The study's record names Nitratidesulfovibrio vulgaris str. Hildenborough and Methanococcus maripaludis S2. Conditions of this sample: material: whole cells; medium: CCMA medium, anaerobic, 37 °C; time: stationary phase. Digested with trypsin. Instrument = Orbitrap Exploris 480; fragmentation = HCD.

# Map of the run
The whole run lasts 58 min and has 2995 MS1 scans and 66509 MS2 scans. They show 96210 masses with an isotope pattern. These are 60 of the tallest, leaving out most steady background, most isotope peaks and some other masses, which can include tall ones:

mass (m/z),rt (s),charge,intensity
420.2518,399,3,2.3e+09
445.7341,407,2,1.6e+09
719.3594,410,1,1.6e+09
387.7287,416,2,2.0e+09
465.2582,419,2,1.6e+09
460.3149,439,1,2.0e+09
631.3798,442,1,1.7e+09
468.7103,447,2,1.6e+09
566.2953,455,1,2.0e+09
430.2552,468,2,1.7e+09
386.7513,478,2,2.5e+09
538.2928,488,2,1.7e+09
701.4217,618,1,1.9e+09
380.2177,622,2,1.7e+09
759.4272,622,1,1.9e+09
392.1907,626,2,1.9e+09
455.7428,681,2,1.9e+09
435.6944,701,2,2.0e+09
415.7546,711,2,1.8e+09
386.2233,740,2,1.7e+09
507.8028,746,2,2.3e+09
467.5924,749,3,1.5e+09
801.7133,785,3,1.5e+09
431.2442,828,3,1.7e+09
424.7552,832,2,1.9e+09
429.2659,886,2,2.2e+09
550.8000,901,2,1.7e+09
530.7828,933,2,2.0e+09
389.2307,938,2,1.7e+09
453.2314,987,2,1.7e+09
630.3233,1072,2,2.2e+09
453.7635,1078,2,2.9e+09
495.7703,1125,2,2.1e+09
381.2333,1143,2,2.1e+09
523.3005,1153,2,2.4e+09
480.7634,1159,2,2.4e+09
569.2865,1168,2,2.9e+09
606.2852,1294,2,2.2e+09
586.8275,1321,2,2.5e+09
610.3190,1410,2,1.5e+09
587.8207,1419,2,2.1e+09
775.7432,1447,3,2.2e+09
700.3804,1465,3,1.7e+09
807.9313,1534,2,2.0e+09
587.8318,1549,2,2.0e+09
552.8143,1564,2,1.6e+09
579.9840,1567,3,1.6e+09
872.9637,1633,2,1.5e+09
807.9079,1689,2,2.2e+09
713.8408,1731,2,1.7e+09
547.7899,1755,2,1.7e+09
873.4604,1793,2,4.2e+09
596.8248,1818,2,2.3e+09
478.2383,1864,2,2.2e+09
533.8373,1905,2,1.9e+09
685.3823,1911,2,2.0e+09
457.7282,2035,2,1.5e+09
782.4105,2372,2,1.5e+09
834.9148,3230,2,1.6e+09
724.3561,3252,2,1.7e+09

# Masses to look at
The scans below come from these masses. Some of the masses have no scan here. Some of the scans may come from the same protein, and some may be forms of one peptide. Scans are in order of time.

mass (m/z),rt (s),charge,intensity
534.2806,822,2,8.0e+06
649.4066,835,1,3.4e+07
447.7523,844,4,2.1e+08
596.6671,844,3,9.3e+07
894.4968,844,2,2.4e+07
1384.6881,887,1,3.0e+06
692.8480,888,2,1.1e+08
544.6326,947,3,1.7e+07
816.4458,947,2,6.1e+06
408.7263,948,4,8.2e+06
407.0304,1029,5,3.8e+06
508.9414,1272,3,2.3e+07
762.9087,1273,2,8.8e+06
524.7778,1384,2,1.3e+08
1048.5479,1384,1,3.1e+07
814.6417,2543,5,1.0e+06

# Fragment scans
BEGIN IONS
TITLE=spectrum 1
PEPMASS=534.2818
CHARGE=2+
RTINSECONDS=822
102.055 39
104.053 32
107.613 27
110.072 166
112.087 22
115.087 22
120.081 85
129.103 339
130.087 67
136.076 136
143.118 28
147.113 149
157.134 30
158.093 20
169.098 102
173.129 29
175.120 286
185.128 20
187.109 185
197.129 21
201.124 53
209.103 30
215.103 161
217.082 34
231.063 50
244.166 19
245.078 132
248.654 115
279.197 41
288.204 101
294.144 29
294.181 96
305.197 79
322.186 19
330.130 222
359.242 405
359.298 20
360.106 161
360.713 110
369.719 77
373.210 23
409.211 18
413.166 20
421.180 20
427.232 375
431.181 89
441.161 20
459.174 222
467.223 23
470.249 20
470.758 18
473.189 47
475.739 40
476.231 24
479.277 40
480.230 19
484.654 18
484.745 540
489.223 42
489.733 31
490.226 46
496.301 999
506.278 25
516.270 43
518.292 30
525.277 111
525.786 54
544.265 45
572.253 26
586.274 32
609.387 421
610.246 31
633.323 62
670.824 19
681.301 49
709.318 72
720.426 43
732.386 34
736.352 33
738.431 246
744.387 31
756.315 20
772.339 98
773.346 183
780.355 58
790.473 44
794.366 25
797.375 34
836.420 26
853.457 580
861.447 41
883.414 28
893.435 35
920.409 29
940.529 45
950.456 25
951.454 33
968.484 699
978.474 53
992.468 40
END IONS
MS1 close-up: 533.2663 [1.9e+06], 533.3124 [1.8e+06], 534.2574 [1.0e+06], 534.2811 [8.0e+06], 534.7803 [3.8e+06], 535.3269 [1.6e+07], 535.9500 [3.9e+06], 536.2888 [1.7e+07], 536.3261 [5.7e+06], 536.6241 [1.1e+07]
Match: VDDEIHAIR (confidence 99%)
From: Uncharacterized protein (DVU_1455, Q72C29, Nitratidesulfovibrio vulgaris)
Peak identities:
imm(E) 102.055
imm(H) 110.072
imm(R-NH3) 112.087
AI-CO internal 157.134
y1-NH3 158.093
y1 175.120
AI internal 185.128
a2 187.109
HA internal 209.103
b2 215.103
DE-CO internal 217.082
DD internal 231.063
DE internal 245.078
y4^2 248.654
y2 288.204
y5^2 305.197
b3 330.130
y3 359.242
DDE internal 360.106
y6-H2O^2 360.713
y6^2 369.719
y7^2 427.232
a4 431.181
b4-H2O 441.161
b4 459.174
DDEI internal 473.189
y8-H2O^2 475.739
y8-NH3^2 476.231
y4-NH3 479.277
y8^2 484.745
y4 496.301
precursor-H2O^2 525.277
a5 544.265
b5 572.253
y5 609.387
b6 709.318
y6 738.431
b7 780.355
y7 853.457
b8 893.435
y8-NH3 951.454
y8 968.484

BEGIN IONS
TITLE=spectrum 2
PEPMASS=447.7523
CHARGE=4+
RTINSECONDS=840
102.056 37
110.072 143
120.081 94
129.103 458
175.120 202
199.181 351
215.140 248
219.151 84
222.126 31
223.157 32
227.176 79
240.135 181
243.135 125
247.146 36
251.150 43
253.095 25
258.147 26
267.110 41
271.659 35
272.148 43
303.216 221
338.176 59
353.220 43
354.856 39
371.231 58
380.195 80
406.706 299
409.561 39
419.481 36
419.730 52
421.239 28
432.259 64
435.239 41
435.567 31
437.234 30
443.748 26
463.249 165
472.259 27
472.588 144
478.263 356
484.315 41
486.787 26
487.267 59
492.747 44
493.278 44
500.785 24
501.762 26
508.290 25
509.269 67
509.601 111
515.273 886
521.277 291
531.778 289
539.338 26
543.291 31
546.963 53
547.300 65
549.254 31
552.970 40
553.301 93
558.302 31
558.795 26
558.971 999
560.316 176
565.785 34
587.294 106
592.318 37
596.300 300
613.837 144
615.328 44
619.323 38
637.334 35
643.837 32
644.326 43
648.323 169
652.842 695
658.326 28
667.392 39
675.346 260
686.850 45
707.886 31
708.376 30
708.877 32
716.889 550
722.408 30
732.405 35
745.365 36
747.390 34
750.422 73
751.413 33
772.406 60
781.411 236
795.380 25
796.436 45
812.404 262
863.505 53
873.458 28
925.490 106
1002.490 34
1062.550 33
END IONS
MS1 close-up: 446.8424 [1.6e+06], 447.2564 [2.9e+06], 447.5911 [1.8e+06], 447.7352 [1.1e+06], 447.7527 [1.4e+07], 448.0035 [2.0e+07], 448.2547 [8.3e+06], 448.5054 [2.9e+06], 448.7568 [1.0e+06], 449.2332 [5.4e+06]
Match: ILEKLEHLHDQEKR (confidence 99%)
From: Uncharacterized protein (DVU_1455, Q72C29, Nitratidesulfovibrio vulgaris)
Peak identities:
imm(E) 102.056
imm(H) 110.072
y1 175.120
a2 199.181
LE-CO internal 215.140
HL-CO internal 223.157
b2 227.176
EK-H2O internal 240.135
LE internal 243.135
HL internal 251.150
HD internal 253.095
EK internal 258.147
EH internal 267.110
y4-H2O^2 271.659
y4-NH3^2 272.148
y2 303.216
y5^2 338.176
LEK-H2O internal 353.220
y8^3 354.856
LEK internal 371.231
LEH internal 380.195
y6^2 406.706
y13^4 419.481
y13^4 13C 419.730
y3 432.259
y10^3 435.567
y7^2 463.249
y11^3 478.263
b4 484.315
LEHL internal 493.278
KLEH internal 508.290
y12^3 521.277
y8^2 531.778
y4-NH3 543.291
y13^3 558.971
y4 560.316
y9-H2O^2 587.294
y9^2 596.300
y10-H2O^2 643.837
y10-NH3^2 644.326
y10^2 652.842
y5 675.346
y11-H2O^2 707.886
y11-NH3^2 708.376
y11-NH3^2 13C 708.877
y11^2 716.889
y12-H2O^2 772.406
y12^2 781.411
y6-NH3 795.380
y6 812.404
b7 863.505
y7 925.490
y8 1062.550

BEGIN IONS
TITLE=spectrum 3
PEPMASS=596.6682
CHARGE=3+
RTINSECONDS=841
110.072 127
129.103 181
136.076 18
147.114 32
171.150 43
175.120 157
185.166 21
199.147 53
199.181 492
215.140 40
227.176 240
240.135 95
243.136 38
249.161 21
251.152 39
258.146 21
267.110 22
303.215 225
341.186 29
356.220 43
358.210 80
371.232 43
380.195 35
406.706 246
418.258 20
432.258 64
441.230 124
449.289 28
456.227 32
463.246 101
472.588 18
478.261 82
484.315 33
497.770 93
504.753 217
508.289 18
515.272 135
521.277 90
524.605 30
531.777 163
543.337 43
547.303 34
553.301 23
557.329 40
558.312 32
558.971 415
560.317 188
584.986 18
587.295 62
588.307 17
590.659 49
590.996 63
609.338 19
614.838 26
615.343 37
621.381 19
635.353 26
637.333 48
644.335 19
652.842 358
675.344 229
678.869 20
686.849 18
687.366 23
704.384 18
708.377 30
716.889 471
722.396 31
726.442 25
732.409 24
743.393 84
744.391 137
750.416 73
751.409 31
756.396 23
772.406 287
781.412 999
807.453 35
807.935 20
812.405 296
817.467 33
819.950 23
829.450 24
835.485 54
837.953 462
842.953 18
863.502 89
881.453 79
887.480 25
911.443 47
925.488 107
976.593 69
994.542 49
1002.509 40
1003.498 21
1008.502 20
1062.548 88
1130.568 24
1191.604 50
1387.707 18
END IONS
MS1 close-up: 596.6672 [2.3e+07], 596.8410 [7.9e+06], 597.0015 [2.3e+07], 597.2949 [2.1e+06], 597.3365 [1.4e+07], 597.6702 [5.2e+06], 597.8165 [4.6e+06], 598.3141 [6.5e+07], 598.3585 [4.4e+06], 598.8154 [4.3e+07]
The same neutral mass as scan 2, at another charge and at about the same time. Recurring here: scan 2's y8, y8^2, y10^2, y11^2, y11^3, y12^2, y12^3 and y13^3.
Match: ILEKLEHLHDQEKR (confidence 99%)
From: Uncharacterized protein (DVU_1455, Q72C29, Nitratidesulfovibrio vulgaris)
Peak identities:
imm(H) 110.072
y1 175.120
a2 199.181
LE-CO internal 215.140
b2 227.176
EK-H2O internal 240.135
LE internal 243.136
HL internal 251.152
EK internal 258.146
EH internal 267.110
y2 303.215
b3 356.220
LEK internal 371.232
LEH internal 380.195
y6^2 406.706
y3 432.258
y7^2 463.246
y11^3 478.261
b4 484.315
KLEH internal 508.289
y12^3 521.277
y8^2 531.777
b9^2 557.329
y13^3 558.971
y4 560.317
y9-H2O^2 587.295
precursor-H2O^3 590.659
precursor-NH3^3 590.996
b10^2 614.838
b10^2 13C 615.343
y10-NH3^2 644.335
y10^2 652.842
y5 675.344
b11^2 678.869
y11-NH3^2 708.377
y11^2 716.889
b6 726.442
b12^2 743.393
y12-H2O^2 772.406
y12^2 781.412
y6 812.405
y13^2 837.953
b7 863.502
y7 925.488
b8 976.593
y8 1062.548
Probable co-eluting peptide: VVIHGESLPNK, charge 2, m/z 596.84; its peaks: y1 147.114, y3 358.210, b4 449.289, b6 635.353, y6 687.366, y7 744.391, y8 881.453

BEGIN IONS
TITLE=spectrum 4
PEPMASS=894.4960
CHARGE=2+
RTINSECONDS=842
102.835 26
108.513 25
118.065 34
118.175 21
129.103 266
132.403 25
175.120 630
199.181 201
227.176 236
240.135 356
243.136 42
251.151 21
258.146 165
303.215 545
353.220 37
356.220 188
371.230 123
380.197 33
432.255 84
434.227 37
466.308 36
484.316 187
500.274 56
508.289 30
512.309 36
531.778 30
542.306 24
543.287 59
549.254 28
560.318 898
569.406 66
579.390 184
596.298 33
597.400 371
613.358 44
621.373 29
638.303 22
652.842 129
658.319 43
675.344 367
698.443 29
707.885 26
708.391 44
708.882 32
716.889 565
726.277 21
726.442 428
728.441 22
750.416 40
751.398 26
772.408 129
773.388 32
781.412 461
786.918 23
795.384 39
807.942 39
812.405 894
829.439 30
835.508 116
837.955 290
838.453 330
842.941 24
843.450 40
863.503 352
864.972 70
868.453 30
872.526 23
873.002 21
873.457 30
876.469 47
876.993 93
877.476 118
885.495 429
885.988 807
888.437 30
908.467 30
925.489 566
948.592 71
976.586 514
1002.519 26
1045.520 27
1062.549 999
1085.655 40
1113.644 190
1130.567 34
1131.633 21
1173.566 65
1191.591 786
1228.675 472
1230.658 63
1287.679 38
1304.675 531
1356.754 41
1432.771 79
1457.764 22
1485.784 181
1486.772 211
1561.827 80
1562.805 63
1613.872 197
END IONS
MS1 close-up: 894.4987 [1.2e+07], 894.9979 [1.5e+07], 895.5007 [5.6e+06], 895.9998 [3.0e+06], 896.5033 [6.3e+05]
The same neutral mass as scan 2, at another charge and at about the same time. The peaks in common include that scan's y6, y7, y8, y8^2, y9^2, y10^2, y11^2 and y12^2.
Match: ILEKLEHLHDQEKR (confidence 99%)
From: Uncharacterized protein (DVU_1455, Q72C29, Nitratidesulfovibrio vulgaris)
Peak identities:
y1 175.120
a2 199.181
b2 227.176
EK-H2O internal 240.135
LE internal 243.136
HL internal 251.151
EK internal 258.146
y2 303.215
LEK-H2O internal 353.220
b3 356.220
LEK internal 371.230
LEH internal 380.197
y3 432.255
b4-H2O 466.308
b4 484.316
EKLE internal 500.274
KLEH internal 508.289
y8^2 531.778
y4-H2O 542.306
y4-NH3 543.287
y4 560.318
a5 569.406
b5-H2O 579.390
y9^2 596.298
b5 597.400
y10^2 652.842
y5-NH3 658.319
y5 675.344
a6 698.443
y11-H2O^2 707.885
y11-H2O^2 13C 708.391
y11^2 716.889
b6 726.442
y12-H2O^2 772.408
y12^2 781.412
y6-NH3 795.384
y6 812.405
y13-NH3^2 829.439
a7 835.508
y13^2 837.955
y13^2 13C 838.453
b7 863.503
precursor-H2O^2 885.495
precursor-NH3^2 885.988
y7-NH3 908.467
y7 925.489
a8 948.592
b8 976.586
y8-NH3 1045.520
y8 1062.549
a9 1085.655
b9 1113.644
y9 1191.591
b10 1228.675
y10 1304.675
y11 1432.771
b12 1485.784
y12 1561.827
b13 1613.872

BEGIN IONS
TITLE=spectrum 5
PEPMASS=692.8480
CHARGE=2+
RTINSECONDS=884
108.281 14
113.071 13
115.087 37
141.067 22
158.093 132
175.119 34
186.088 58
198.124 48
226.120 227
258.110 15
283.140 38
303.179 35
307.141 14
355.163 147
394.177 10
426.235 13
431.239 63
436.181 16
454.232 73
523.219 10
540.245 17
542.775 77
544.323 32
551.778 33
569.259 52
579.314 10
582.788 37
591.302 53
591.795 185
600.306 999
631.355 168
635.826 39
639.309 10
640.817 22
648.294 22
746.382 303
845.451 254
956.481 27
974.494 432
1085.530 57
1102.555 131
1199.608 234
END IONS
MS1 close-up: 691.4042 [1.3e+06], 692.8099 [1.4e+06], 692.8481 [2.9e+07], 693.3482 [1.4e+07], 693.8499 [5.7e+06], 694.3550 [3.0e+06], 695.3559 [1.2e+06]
Match: NAPQEVDSLQQR (confidence 99%)
From: Uncharacterized protein (DVU_1455, Q72C29, Nitratidesulfovibrio vulgaris)
Peak identities:
a2 158.093
y1 175.119
b2 186.088
PQ-CO internal 198.124
PQ internal 226.120
QE internal 258.110
b3 283.140
y2 303.179
PQE internal 355.163
b4-NH3 394.177
y3 431.239
PQEV internal 454.232
b5-NH3 523.219
b5 540.245
y9-H2O^2 542.775
y4 544.323
y9^2 551.778
PQEVD internal 569.259
y10-H2O^2 591.302
y10-NH3^2 591.795
y10^2 600.306
y5 631.355
y11^2 635.826
b6 639.309
y6 746.382
y7 845.451
y8-H2O 956.481
y8 974.494
y9-NH3 1085.530
y9 1102.555
y10 1199.608

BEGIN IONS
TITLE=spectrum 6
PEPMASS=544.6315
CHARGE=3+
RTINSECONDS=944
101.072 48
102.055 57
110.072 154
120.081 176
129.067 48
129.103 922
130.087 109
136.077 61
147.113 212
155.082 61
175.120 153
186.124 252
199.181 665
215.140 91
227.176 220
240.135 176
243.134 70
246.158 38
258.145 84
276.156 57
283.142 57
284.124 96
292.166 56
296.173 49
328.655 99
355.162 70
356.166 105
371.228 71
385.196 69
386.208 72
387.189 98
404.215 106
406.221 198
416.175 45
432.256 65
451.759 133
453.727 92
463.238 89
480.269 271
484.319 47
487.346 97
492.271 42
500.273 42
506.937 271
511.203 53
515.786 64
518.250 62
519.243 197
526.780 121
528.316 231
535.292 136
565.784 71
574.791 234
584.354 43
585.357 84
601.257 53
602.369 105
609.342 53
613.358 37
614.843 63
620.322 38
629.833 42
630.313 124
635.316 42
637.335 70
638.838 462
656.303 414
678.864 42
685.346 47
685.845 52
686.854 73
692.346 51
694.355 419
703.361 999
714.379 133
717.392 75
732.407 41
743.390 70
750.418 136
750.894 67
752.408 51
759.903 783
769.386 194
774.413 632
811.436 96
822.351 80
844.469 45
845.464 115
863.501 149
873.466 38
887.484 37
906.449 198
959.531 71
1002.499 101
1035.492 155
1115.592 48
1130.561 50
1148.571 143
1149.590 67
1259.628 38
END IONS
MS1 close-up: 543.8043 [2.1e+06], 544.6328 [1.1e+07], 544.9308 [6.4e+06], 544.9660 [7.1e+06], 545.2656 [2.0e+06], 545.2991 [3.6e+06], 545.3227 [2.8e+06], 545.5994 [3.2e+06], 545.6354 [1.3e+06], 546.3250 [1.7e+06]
Relative to scan 4, the neutral mass is about 156.10 Da lighter. The peaks in common include that scan's b2, b4 and b7. Moved by the same mass: scan 4's y2 to 147.113 (y1 here), y3 to 276.156 (y2 here), y4 to 404.215 (y3 here), y5 to 519.243 (y4 here), y6 to 656.303 (y5 here).
Match: ILEKLEHLHDQEK (confidence 99%)
From: Uncharacterized protein (DVU_1455, Q72C29, Nitratidesulfovibrio vulgaris)
Peak identities:
imm(Q) 101.072
imm(E) 102.055
imm(H) 110.072
y1-H2O 129.103
y1-NH3 130.087
y1 147.113
a2 199.181
LE-CO internal 215.140
b2 227.176
LE internal 243.134
y2-H2O 258.145
y2 276.156
y5^2 328.655
LEK internal 371.228
y6^2 385.196
y3-H2O 386.208
y3-NH3 387.189
y3 404.215
b7^2 432.256
y7^2 453.727
b4 484.319
EKLE internal 500.273
y12^3 506.937
y8^2 518.250
y4 519.243
y9-H2O^2 565.784
y9^2 574.791
b10^2 614.843
y10-H2O^2 629.833
y10^2 638.838
y5 656.303
b11^2 678.864
y11-H2O^2 694.355
y11^2 703.361
b12^2 743.390
y12-H2O^2 750.894
y12^2 759.903
y6 769.386
b7 863.501
y7 906.449
y8 1035.492
y9-H2O 1130.561
y9 1148.571
Probable co-eluting peptide: FDGKDMGAPGEPGQVK, charge 3, m/z 544.93; its peaks: y5 528.316, y7 714.379, y8 811.436, b8 822.351

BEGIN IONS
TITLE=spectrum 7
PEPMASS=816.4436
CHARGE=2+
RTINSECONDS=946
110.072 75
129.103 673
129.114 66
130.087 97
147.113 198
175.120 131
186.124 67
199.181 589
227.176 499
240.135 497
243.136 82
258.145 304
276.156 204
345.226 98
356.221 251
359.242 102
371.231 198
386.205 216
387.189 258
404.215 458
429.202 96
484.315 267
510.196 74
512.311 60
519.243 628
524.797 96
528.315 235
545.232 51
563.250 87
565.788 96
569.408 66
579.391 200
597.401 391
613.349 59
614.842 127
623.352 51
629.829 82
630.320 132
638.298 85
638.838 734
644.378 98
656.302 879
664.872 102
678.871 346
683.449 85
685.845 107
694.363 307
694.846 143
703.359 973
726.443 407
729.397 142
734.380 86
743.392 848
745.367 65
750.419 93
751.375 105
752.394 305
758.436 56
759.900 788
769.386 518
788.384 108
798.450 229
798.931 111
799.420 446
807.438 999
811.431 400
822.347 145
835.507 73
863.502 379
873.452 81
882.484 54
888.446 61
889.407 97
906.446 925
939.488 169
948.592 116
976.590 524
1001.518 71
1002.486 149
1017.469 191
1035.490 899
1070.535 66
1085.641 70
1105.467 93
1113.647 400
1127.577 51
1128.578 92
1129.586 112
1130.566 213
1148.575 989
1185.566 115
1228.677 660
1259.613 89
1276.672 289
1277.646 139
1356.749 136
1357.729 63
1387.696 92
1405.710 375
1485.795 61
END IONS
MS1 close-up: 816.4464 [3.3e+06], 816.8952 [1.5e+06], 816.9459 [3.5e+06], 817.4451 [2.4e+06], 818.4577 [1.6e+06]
The same neutral mass as scan 6, in a different charge state and at about the same time. Recurring here: that scan's y5, y6, y7, y8, y9, y10^2, y11^2 and y12^2.
Match: ILEKLEHLHDQEK (confidence 99%)
From: Uncharacterized protein (DVU_1455, Q72C29, Nitratidesulfovibrio vulgaris)
Peak identities:
imm(H) 110.072
y1-H2O 129.103
y1-NH3 130.087
y1 147.113
a2 199.181
b2 227.176
LE internal 243.136
y2-H2O 258.145
y2 276.156
b3 356.221
LEK internal 371.231
y3-H2O 386.205
y3-NH3 387.189
y3 404.215
b4 484.315
HDQE internal 510.196
y4 519.243
y9-H2O^2 565.788
a5 569.408
b5-H2O 579.391
b5 597.401
b10^2 614.842
y10-H2O^2 629.829
y10-NH3^2 630.320
y5-H2O 638.298
y10^2 638.838
y5 656.302
b11^2 678.871
y11-NH3^2 694.846
y11^2 703.359
b6 726.443
b12-H2O^2 734.380
b12^2 743.392
y6-H2O 751.375
y12^2 759.900
y6 769.386
precursor-H2O^2 807.438
a7 835.507
b7 863.502
y7 906.446
a8 948.592
b8 976.590
y8 1035.490
b9 1113.647
y9-H2O 1130.566
y9 1148.575
b10 1228.677
y10 1276.672
y11-H2O 1387.696
y11 1405.710
Probable co-eluting peptide: FDGKDMGAPGEPGQVK, charge 2, m/z 816.89; its peaks: y5 528.315, b5 563.250, y8 811.431, b8 822.347, y10 939.488, y11 1070.535, b11 1105.467, y12 1185.566

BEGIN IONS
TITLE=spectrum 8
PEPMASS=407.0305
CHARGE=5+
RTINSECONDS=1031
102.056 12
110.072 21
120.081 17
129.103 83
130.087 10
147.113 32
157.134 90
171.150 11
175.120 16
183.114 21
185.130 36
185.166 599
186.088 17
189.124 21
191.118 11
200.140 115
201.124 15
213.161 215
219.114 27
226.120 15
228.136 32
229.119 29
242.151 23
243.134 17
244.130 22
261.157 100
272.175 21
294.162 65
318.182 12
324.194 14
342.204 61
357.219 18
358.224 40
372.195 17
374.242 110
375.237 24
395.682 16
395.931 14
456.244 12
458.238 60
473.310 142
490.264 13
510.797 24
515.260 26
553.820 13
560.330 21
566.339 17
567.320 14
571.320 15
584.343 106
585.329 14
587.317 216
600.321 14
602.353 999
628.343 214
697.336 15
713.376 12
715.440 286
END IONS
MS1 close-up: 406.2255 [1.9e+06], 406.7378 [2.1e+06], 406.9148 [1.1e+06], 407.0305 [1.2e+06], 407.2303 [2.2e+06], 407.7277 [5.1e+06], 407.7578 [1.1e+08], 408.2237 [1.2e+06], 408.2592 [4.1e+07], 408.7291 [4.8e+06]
Match: no peptide assigned

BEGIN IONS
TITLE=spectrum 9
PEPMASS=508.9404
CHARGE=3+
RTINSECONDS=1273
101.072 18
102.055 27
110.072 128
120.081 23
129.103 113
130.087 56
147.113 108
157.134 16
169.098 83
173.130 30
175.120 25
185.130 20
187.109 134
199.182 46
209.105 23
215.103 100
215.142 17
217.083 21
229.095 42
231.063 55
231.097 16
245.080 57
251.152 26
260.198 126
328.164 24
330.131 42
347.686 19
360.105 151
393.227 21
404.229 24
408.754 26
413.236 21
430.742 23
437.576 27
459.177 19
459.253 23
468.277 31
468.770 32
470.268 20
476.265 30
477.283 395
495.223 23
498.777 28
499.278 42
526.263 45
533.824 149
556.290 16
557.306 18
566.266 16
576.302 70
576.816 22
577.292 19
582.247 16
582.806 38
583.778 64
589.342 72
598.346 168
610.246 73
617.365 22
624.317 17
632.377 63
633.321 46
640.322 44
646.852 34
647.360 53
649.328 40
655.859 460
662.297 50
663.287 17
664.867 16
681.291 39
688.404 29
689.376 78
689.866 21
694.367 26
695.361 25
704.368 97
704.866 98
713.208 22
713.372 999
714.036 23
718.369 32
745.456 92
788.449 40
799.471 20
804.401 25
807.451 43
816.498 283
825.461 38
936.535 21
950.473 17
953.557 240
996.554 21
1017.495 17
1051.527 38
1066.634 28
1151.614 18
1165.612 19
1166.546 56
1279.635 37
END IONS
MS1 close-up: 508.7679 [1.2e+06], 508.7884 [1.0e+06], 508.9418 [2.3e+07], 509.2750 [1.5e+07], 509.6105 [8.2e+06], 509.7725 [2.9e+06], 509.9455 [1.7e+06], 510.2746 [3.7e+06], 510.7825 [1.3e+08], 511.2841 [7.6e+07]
Relative to scan 1, this peptide measures about 457.25 Da heavier. Shared peaks include that scan's b2, b3 and b4. Moved by the same mass, divided by the ion's charge: that scan's y1 to 632.377 (y5 here), y2 to 745.456 (y6 here), y3 to 816.498 (y7 here), y4 to 953.557 (y8 here), y4^2 to 477.283 (y8^2 here).
Match: VDDEIHAIRSELK (confidence 99%)
From: Uncharacterized protein (DVU_1455, Q72C29, Nitratidesulfovibrio vulgaris)
Peak identities:
imm(E) 102.055
imm(H) 110.072
y1-H2O 129.103
y1-NH3 130.087
y1 147.113
AI-CO internal 157.134
AI internal 185.130
a2 187.109
HA internal 209.105
b2 215.103
SE internal 217.083
DD internal 231.063
DE internal 245.080
IH internal 251.152
y2 260.198
b3 330.131
DDE internal 360.105
y7^2 408.754
y11^3 437.576
b4 459.177
y8-H2O^2 468.277
y8-NH3^2 468.770
y8^2 477.283
DEIH internal 495.223
y9^2 533.824
y10-H2O^2 589.342
y10^2 598.346
y5 632.377
y11-H2O^2 646.852
y11-H2O^2 13C 647.360
y11^2 655.859
y12-H2O^2 704.368
y12-NH3^2 704.866
y12^2 713.372
y6 745.456
y7-NH3 799.471
y7 816.498
y8-NH3 936.535
y8 953.557
y9 1066.634

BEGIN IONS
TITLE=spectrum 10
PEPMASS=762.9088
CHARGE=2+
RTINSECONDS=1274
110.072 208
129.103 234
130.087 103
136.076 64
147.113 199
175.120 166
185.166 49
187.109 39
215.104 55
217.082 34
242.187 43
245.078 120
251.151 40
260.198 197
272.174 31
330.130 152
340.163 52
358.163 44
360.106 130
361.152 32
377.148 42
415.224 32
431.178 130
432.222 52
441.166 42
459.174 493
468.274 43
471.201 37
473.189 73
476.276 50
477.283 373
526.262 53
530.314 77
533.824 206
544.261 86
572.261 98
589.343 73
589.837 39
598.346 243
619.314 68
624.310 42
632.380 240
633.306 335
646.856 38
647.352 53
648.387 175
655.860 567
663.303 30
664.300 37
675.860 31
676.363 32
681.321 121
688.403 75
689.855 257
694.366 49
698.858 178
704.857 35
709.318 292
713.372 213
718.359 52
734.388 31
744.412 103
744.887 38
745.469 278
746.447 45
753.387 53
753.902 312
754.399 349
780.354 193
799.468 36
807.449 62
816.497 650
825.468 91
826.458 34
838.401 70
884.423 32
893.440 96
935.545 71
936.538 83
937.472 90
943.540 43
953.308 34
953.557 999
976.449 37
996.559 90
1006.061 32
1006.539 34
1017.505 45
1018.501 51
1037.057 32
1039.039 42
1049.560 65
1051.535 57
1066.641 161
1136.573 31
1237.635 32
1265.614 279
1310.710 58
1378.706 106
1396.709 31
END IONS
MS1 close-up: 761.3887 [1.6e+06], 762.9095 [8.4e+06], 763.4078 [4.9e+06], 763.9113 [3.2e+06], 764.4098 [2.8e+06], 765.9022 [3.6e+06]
The same neutral mass as scan 9, at another charge and at about the same time. The peaks in common include that scan's y7, y8, y8^2, y9, y9^2, y10^2, y11^2 and y12^2.
Match: VDDEIHAIRSELK (confidence 99%)
From: Uncharacterized protein (DVU_1455, Q72C29, Nitratidesulfovibrio vulgaris)
Peak identities:
imm(H) 110.072
y1-H2O 129.103
y1-NH3 130.087
y1 147.113
a2 187.109
b2 215.104
SE internal 217.082
y2-H2O 242.187
DE internal 245.078
IH internal 251.151
y2 260.198
b3 330.130
DEI internal 358.163
DDE internal 360.106
a4 431.178
b4-H2O 441.166
b4 459.174
y8-H2O^2 468.274
DDEI internal 473.189
y4 476.276
y8^2 477.283
y9^2 533.824
a5 544.261
b5 572.261
y10-H2O^2 589.343
y10-NH3^2 589.837
y10^2 598.346
b11-H2O^2 624.310
y5 632.380
y11-H2O^2 646.856
y11-NH3^2 647.352
y11^2 655.860
a6 681.321
b12^2 689.855
y12-NH3^2 704.857
b6 709.318
y12^2 713.372
precursor-H2O^2 753.902
precursor-NH3^2 754.399
b7 780.354
y7-NH3 799.468
y7 816.497
b8 893.440
y8-H2O 935.545
y8-NH3 936.538
y8 953.557
y9 1066.641
b10 1136.573
b11 1265.614
y11 1310.710
b12 1378.706

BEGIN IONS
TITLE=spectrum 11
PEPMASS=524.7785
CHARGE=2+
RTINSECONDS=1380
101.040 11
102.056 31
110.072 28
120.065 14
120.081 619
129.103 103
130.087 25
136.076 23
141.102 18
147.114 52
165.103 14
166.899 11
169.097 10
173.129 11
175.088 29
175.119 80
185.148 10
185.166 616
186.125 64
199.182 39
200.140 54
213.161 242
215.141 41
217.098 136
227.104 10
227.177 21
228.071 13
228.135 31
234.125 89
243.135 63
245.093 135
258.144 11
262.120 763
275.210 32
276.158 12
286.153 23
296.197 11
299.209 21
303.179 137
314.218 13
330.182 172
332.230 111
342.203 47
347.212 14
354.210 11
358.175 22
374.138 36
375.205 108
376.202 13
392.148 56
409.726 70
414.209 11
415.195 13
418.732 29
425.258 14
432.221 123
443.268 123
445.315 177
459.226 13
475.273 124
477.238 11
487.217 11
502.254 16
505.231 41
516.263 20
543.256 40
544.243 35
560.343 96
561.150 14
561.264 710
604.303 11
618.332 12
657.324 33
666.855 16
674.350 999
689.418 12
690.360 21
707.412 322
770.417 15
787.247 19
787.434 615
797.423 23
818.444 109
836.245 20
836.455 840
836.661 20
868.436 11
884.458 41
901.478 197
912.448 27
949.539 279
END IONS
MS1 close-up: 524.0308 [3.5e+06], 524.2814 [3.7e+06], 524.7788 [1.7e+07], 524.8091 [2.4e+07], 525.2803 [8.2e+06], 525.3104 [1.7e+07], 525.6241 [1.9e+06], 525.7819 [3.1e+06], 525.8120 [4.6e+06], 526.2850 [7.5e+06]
Match: FNIIEEQR (confidence 99%)
From: Uncharacterized protein (DVU_1455, Q72C29, Nitratidesulfovibrio vulgaris)
Peak identities:
imm(E) 102.056
imm(F) 120.081
y1 175.119
II-CO internal 199.182
NI-CO internal 200.140
IE-CO internal 215.141
II internal 227.177
NI internal 228.135
a2 234.125
IE internal 243.135
b2-NH3 245.093
b2 262.120
y2-NH3 286.153
y2 303.179
a3 347.212
b3-NH3 358.175
b3 375.205
y3-H2O 414.209
y3-NH3 415.195
y3 432.221
precursor-NH3^2 516.263
y4-H2O 543.256
y4-NH3 544.243
y4 561.264
y5-NH3 657.324
y5 674.350
y6 787.434
y7-NH3 884.458
y7 901.478
Probable co-eluting peptide: VLEFDIGKK, charge 2, m/z 524.81; its peaks: y1 147.114, b2 213.161, y2 275.210, y3 332.230, b3 342.203, y4 445.315, y5 560.343, b5 604.303, y6 707.412, y7 836.455, y8 949.539

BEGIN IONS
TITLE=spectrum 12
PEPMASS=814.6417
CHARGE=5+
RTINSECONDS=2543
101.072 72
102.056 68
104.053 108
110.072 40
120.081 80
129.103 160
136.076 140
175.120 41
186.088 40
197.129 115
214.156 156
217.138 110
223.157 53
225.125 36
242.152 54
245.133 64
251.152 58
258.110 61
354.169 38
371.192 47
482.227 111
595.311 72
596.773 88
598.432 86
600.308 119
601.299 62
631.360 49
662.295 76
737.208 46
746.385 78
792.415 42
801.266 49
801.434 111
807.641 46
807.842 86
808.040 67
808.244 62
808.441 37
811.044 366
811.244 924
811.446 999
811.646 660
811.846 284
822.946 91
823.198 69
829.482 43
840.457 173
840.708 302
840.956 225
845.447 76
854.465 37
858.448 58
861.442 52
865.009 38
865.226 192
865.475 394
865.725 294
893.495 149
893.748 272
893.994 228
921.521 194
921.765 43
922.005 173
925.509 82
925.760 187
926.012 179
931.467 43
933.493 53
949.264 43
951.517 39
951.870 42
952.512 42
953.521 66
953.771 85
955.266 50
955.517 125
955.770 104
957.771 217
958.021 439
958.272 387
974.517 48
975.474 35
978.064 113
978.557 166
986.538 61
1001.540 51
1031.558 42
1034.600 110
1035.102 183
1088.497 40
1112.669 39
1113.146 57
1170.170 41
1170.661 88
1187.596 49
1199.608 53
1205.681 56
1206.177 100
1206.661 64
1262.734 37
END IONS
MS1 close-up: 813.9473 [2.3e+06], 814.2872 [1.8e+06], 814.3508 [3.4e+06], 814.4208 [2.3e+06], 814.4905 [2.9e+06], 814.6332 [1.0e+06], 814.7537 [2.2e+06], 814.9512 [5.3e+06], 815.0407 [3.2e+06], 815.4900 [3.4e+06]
Against scan 5, the neutral mass is about 2684.49 Da heavier. Shared peaks include that scan's y1, y5, y6, y7, y10 and y10^2.
Match: QIEQLVALQRVDDEIHAIRSELKNAPQEVDSLQQR (confidence 90%)
From: Uncharacterized protein (DVU_1455, Q72C29, Nitratidesulfovibrio vulgaris)
Peak identities:
a1 101.072
imm(E) 102.056
imm(H) 110.072
y1 175.120
a2 214.156
b2-NH3 225.125
b2 242.152
b3-NH3 354.169
b3 371.192
b4-NH3 482.227
b5-NH3 595.311
y10^2 600.308
y5 631.360
y6 746.385
precursor-H2O^5 811.044
precursor-NH3^5 811.244
y21^3 811.446
y7 845.447
y22^3 854.465
y10 1199.608

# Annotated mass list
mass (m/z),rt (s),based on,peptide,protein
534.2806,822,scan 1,VDDEIHAIR,Uncharacterized protein (Q72C29)
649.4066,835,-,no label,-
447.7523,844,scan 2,ILEKLEHLHDQEKR,Uncharacterized protein (Q72C29)
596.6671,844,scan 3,ILEKLEHLHDQEKR,Uncharacterized protein (Q72C29)
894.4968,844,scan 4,ILEKLEHLHDQEKR,Uncharacterized protein (Q72C29)
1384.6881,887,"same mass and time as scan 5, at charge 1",NAPQEVDSLQQR,Uncharacterized protein (Q72C29)
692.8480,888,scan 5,NAPQEVDSLQQR,Uncharacterized protein (Q72C29)
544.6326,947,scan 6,ILEKLEHLHDQEK,Uncharacterized protein (Q72C29)
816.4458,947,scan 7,ILEKLEHLHDQEK,Uncharacterized protein (Q72C29)
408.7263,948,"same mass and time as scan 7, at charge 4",ILEKLEHLHDQEK,Uncharacterized protein (Q72C29)
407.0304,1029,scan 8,no label,-
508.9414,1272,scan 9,VDDEIHAIRSELK,Uncharacterized protein (Q72C29)
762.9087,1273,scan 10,VDDEIHAIRSELK,Uncharacterized protein (Q72C29)
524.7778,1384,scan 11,FNIIEEQR,Uncharacterized protein (Q72C29)
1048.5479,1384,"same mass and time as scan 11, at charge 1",FNIIEEQR,Uncharacterized protein (Q72C29)
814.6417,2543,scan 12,QIEQLVALQRVDDEIHAIRSELKNAPQEVDSLQQR,Uncharacterized protein (Q72C29)

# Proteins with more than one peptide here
- Scans 1, 2, 3, 4, 5, 6, 7, 9, 10, 11 and 12: 7 peptides of Uncharacterized protein (DVU_1455, Q72C29, Nitratidesulfovibrio vulgaris). These scans cover residues 7-49 and 52-65 of its 247 residues.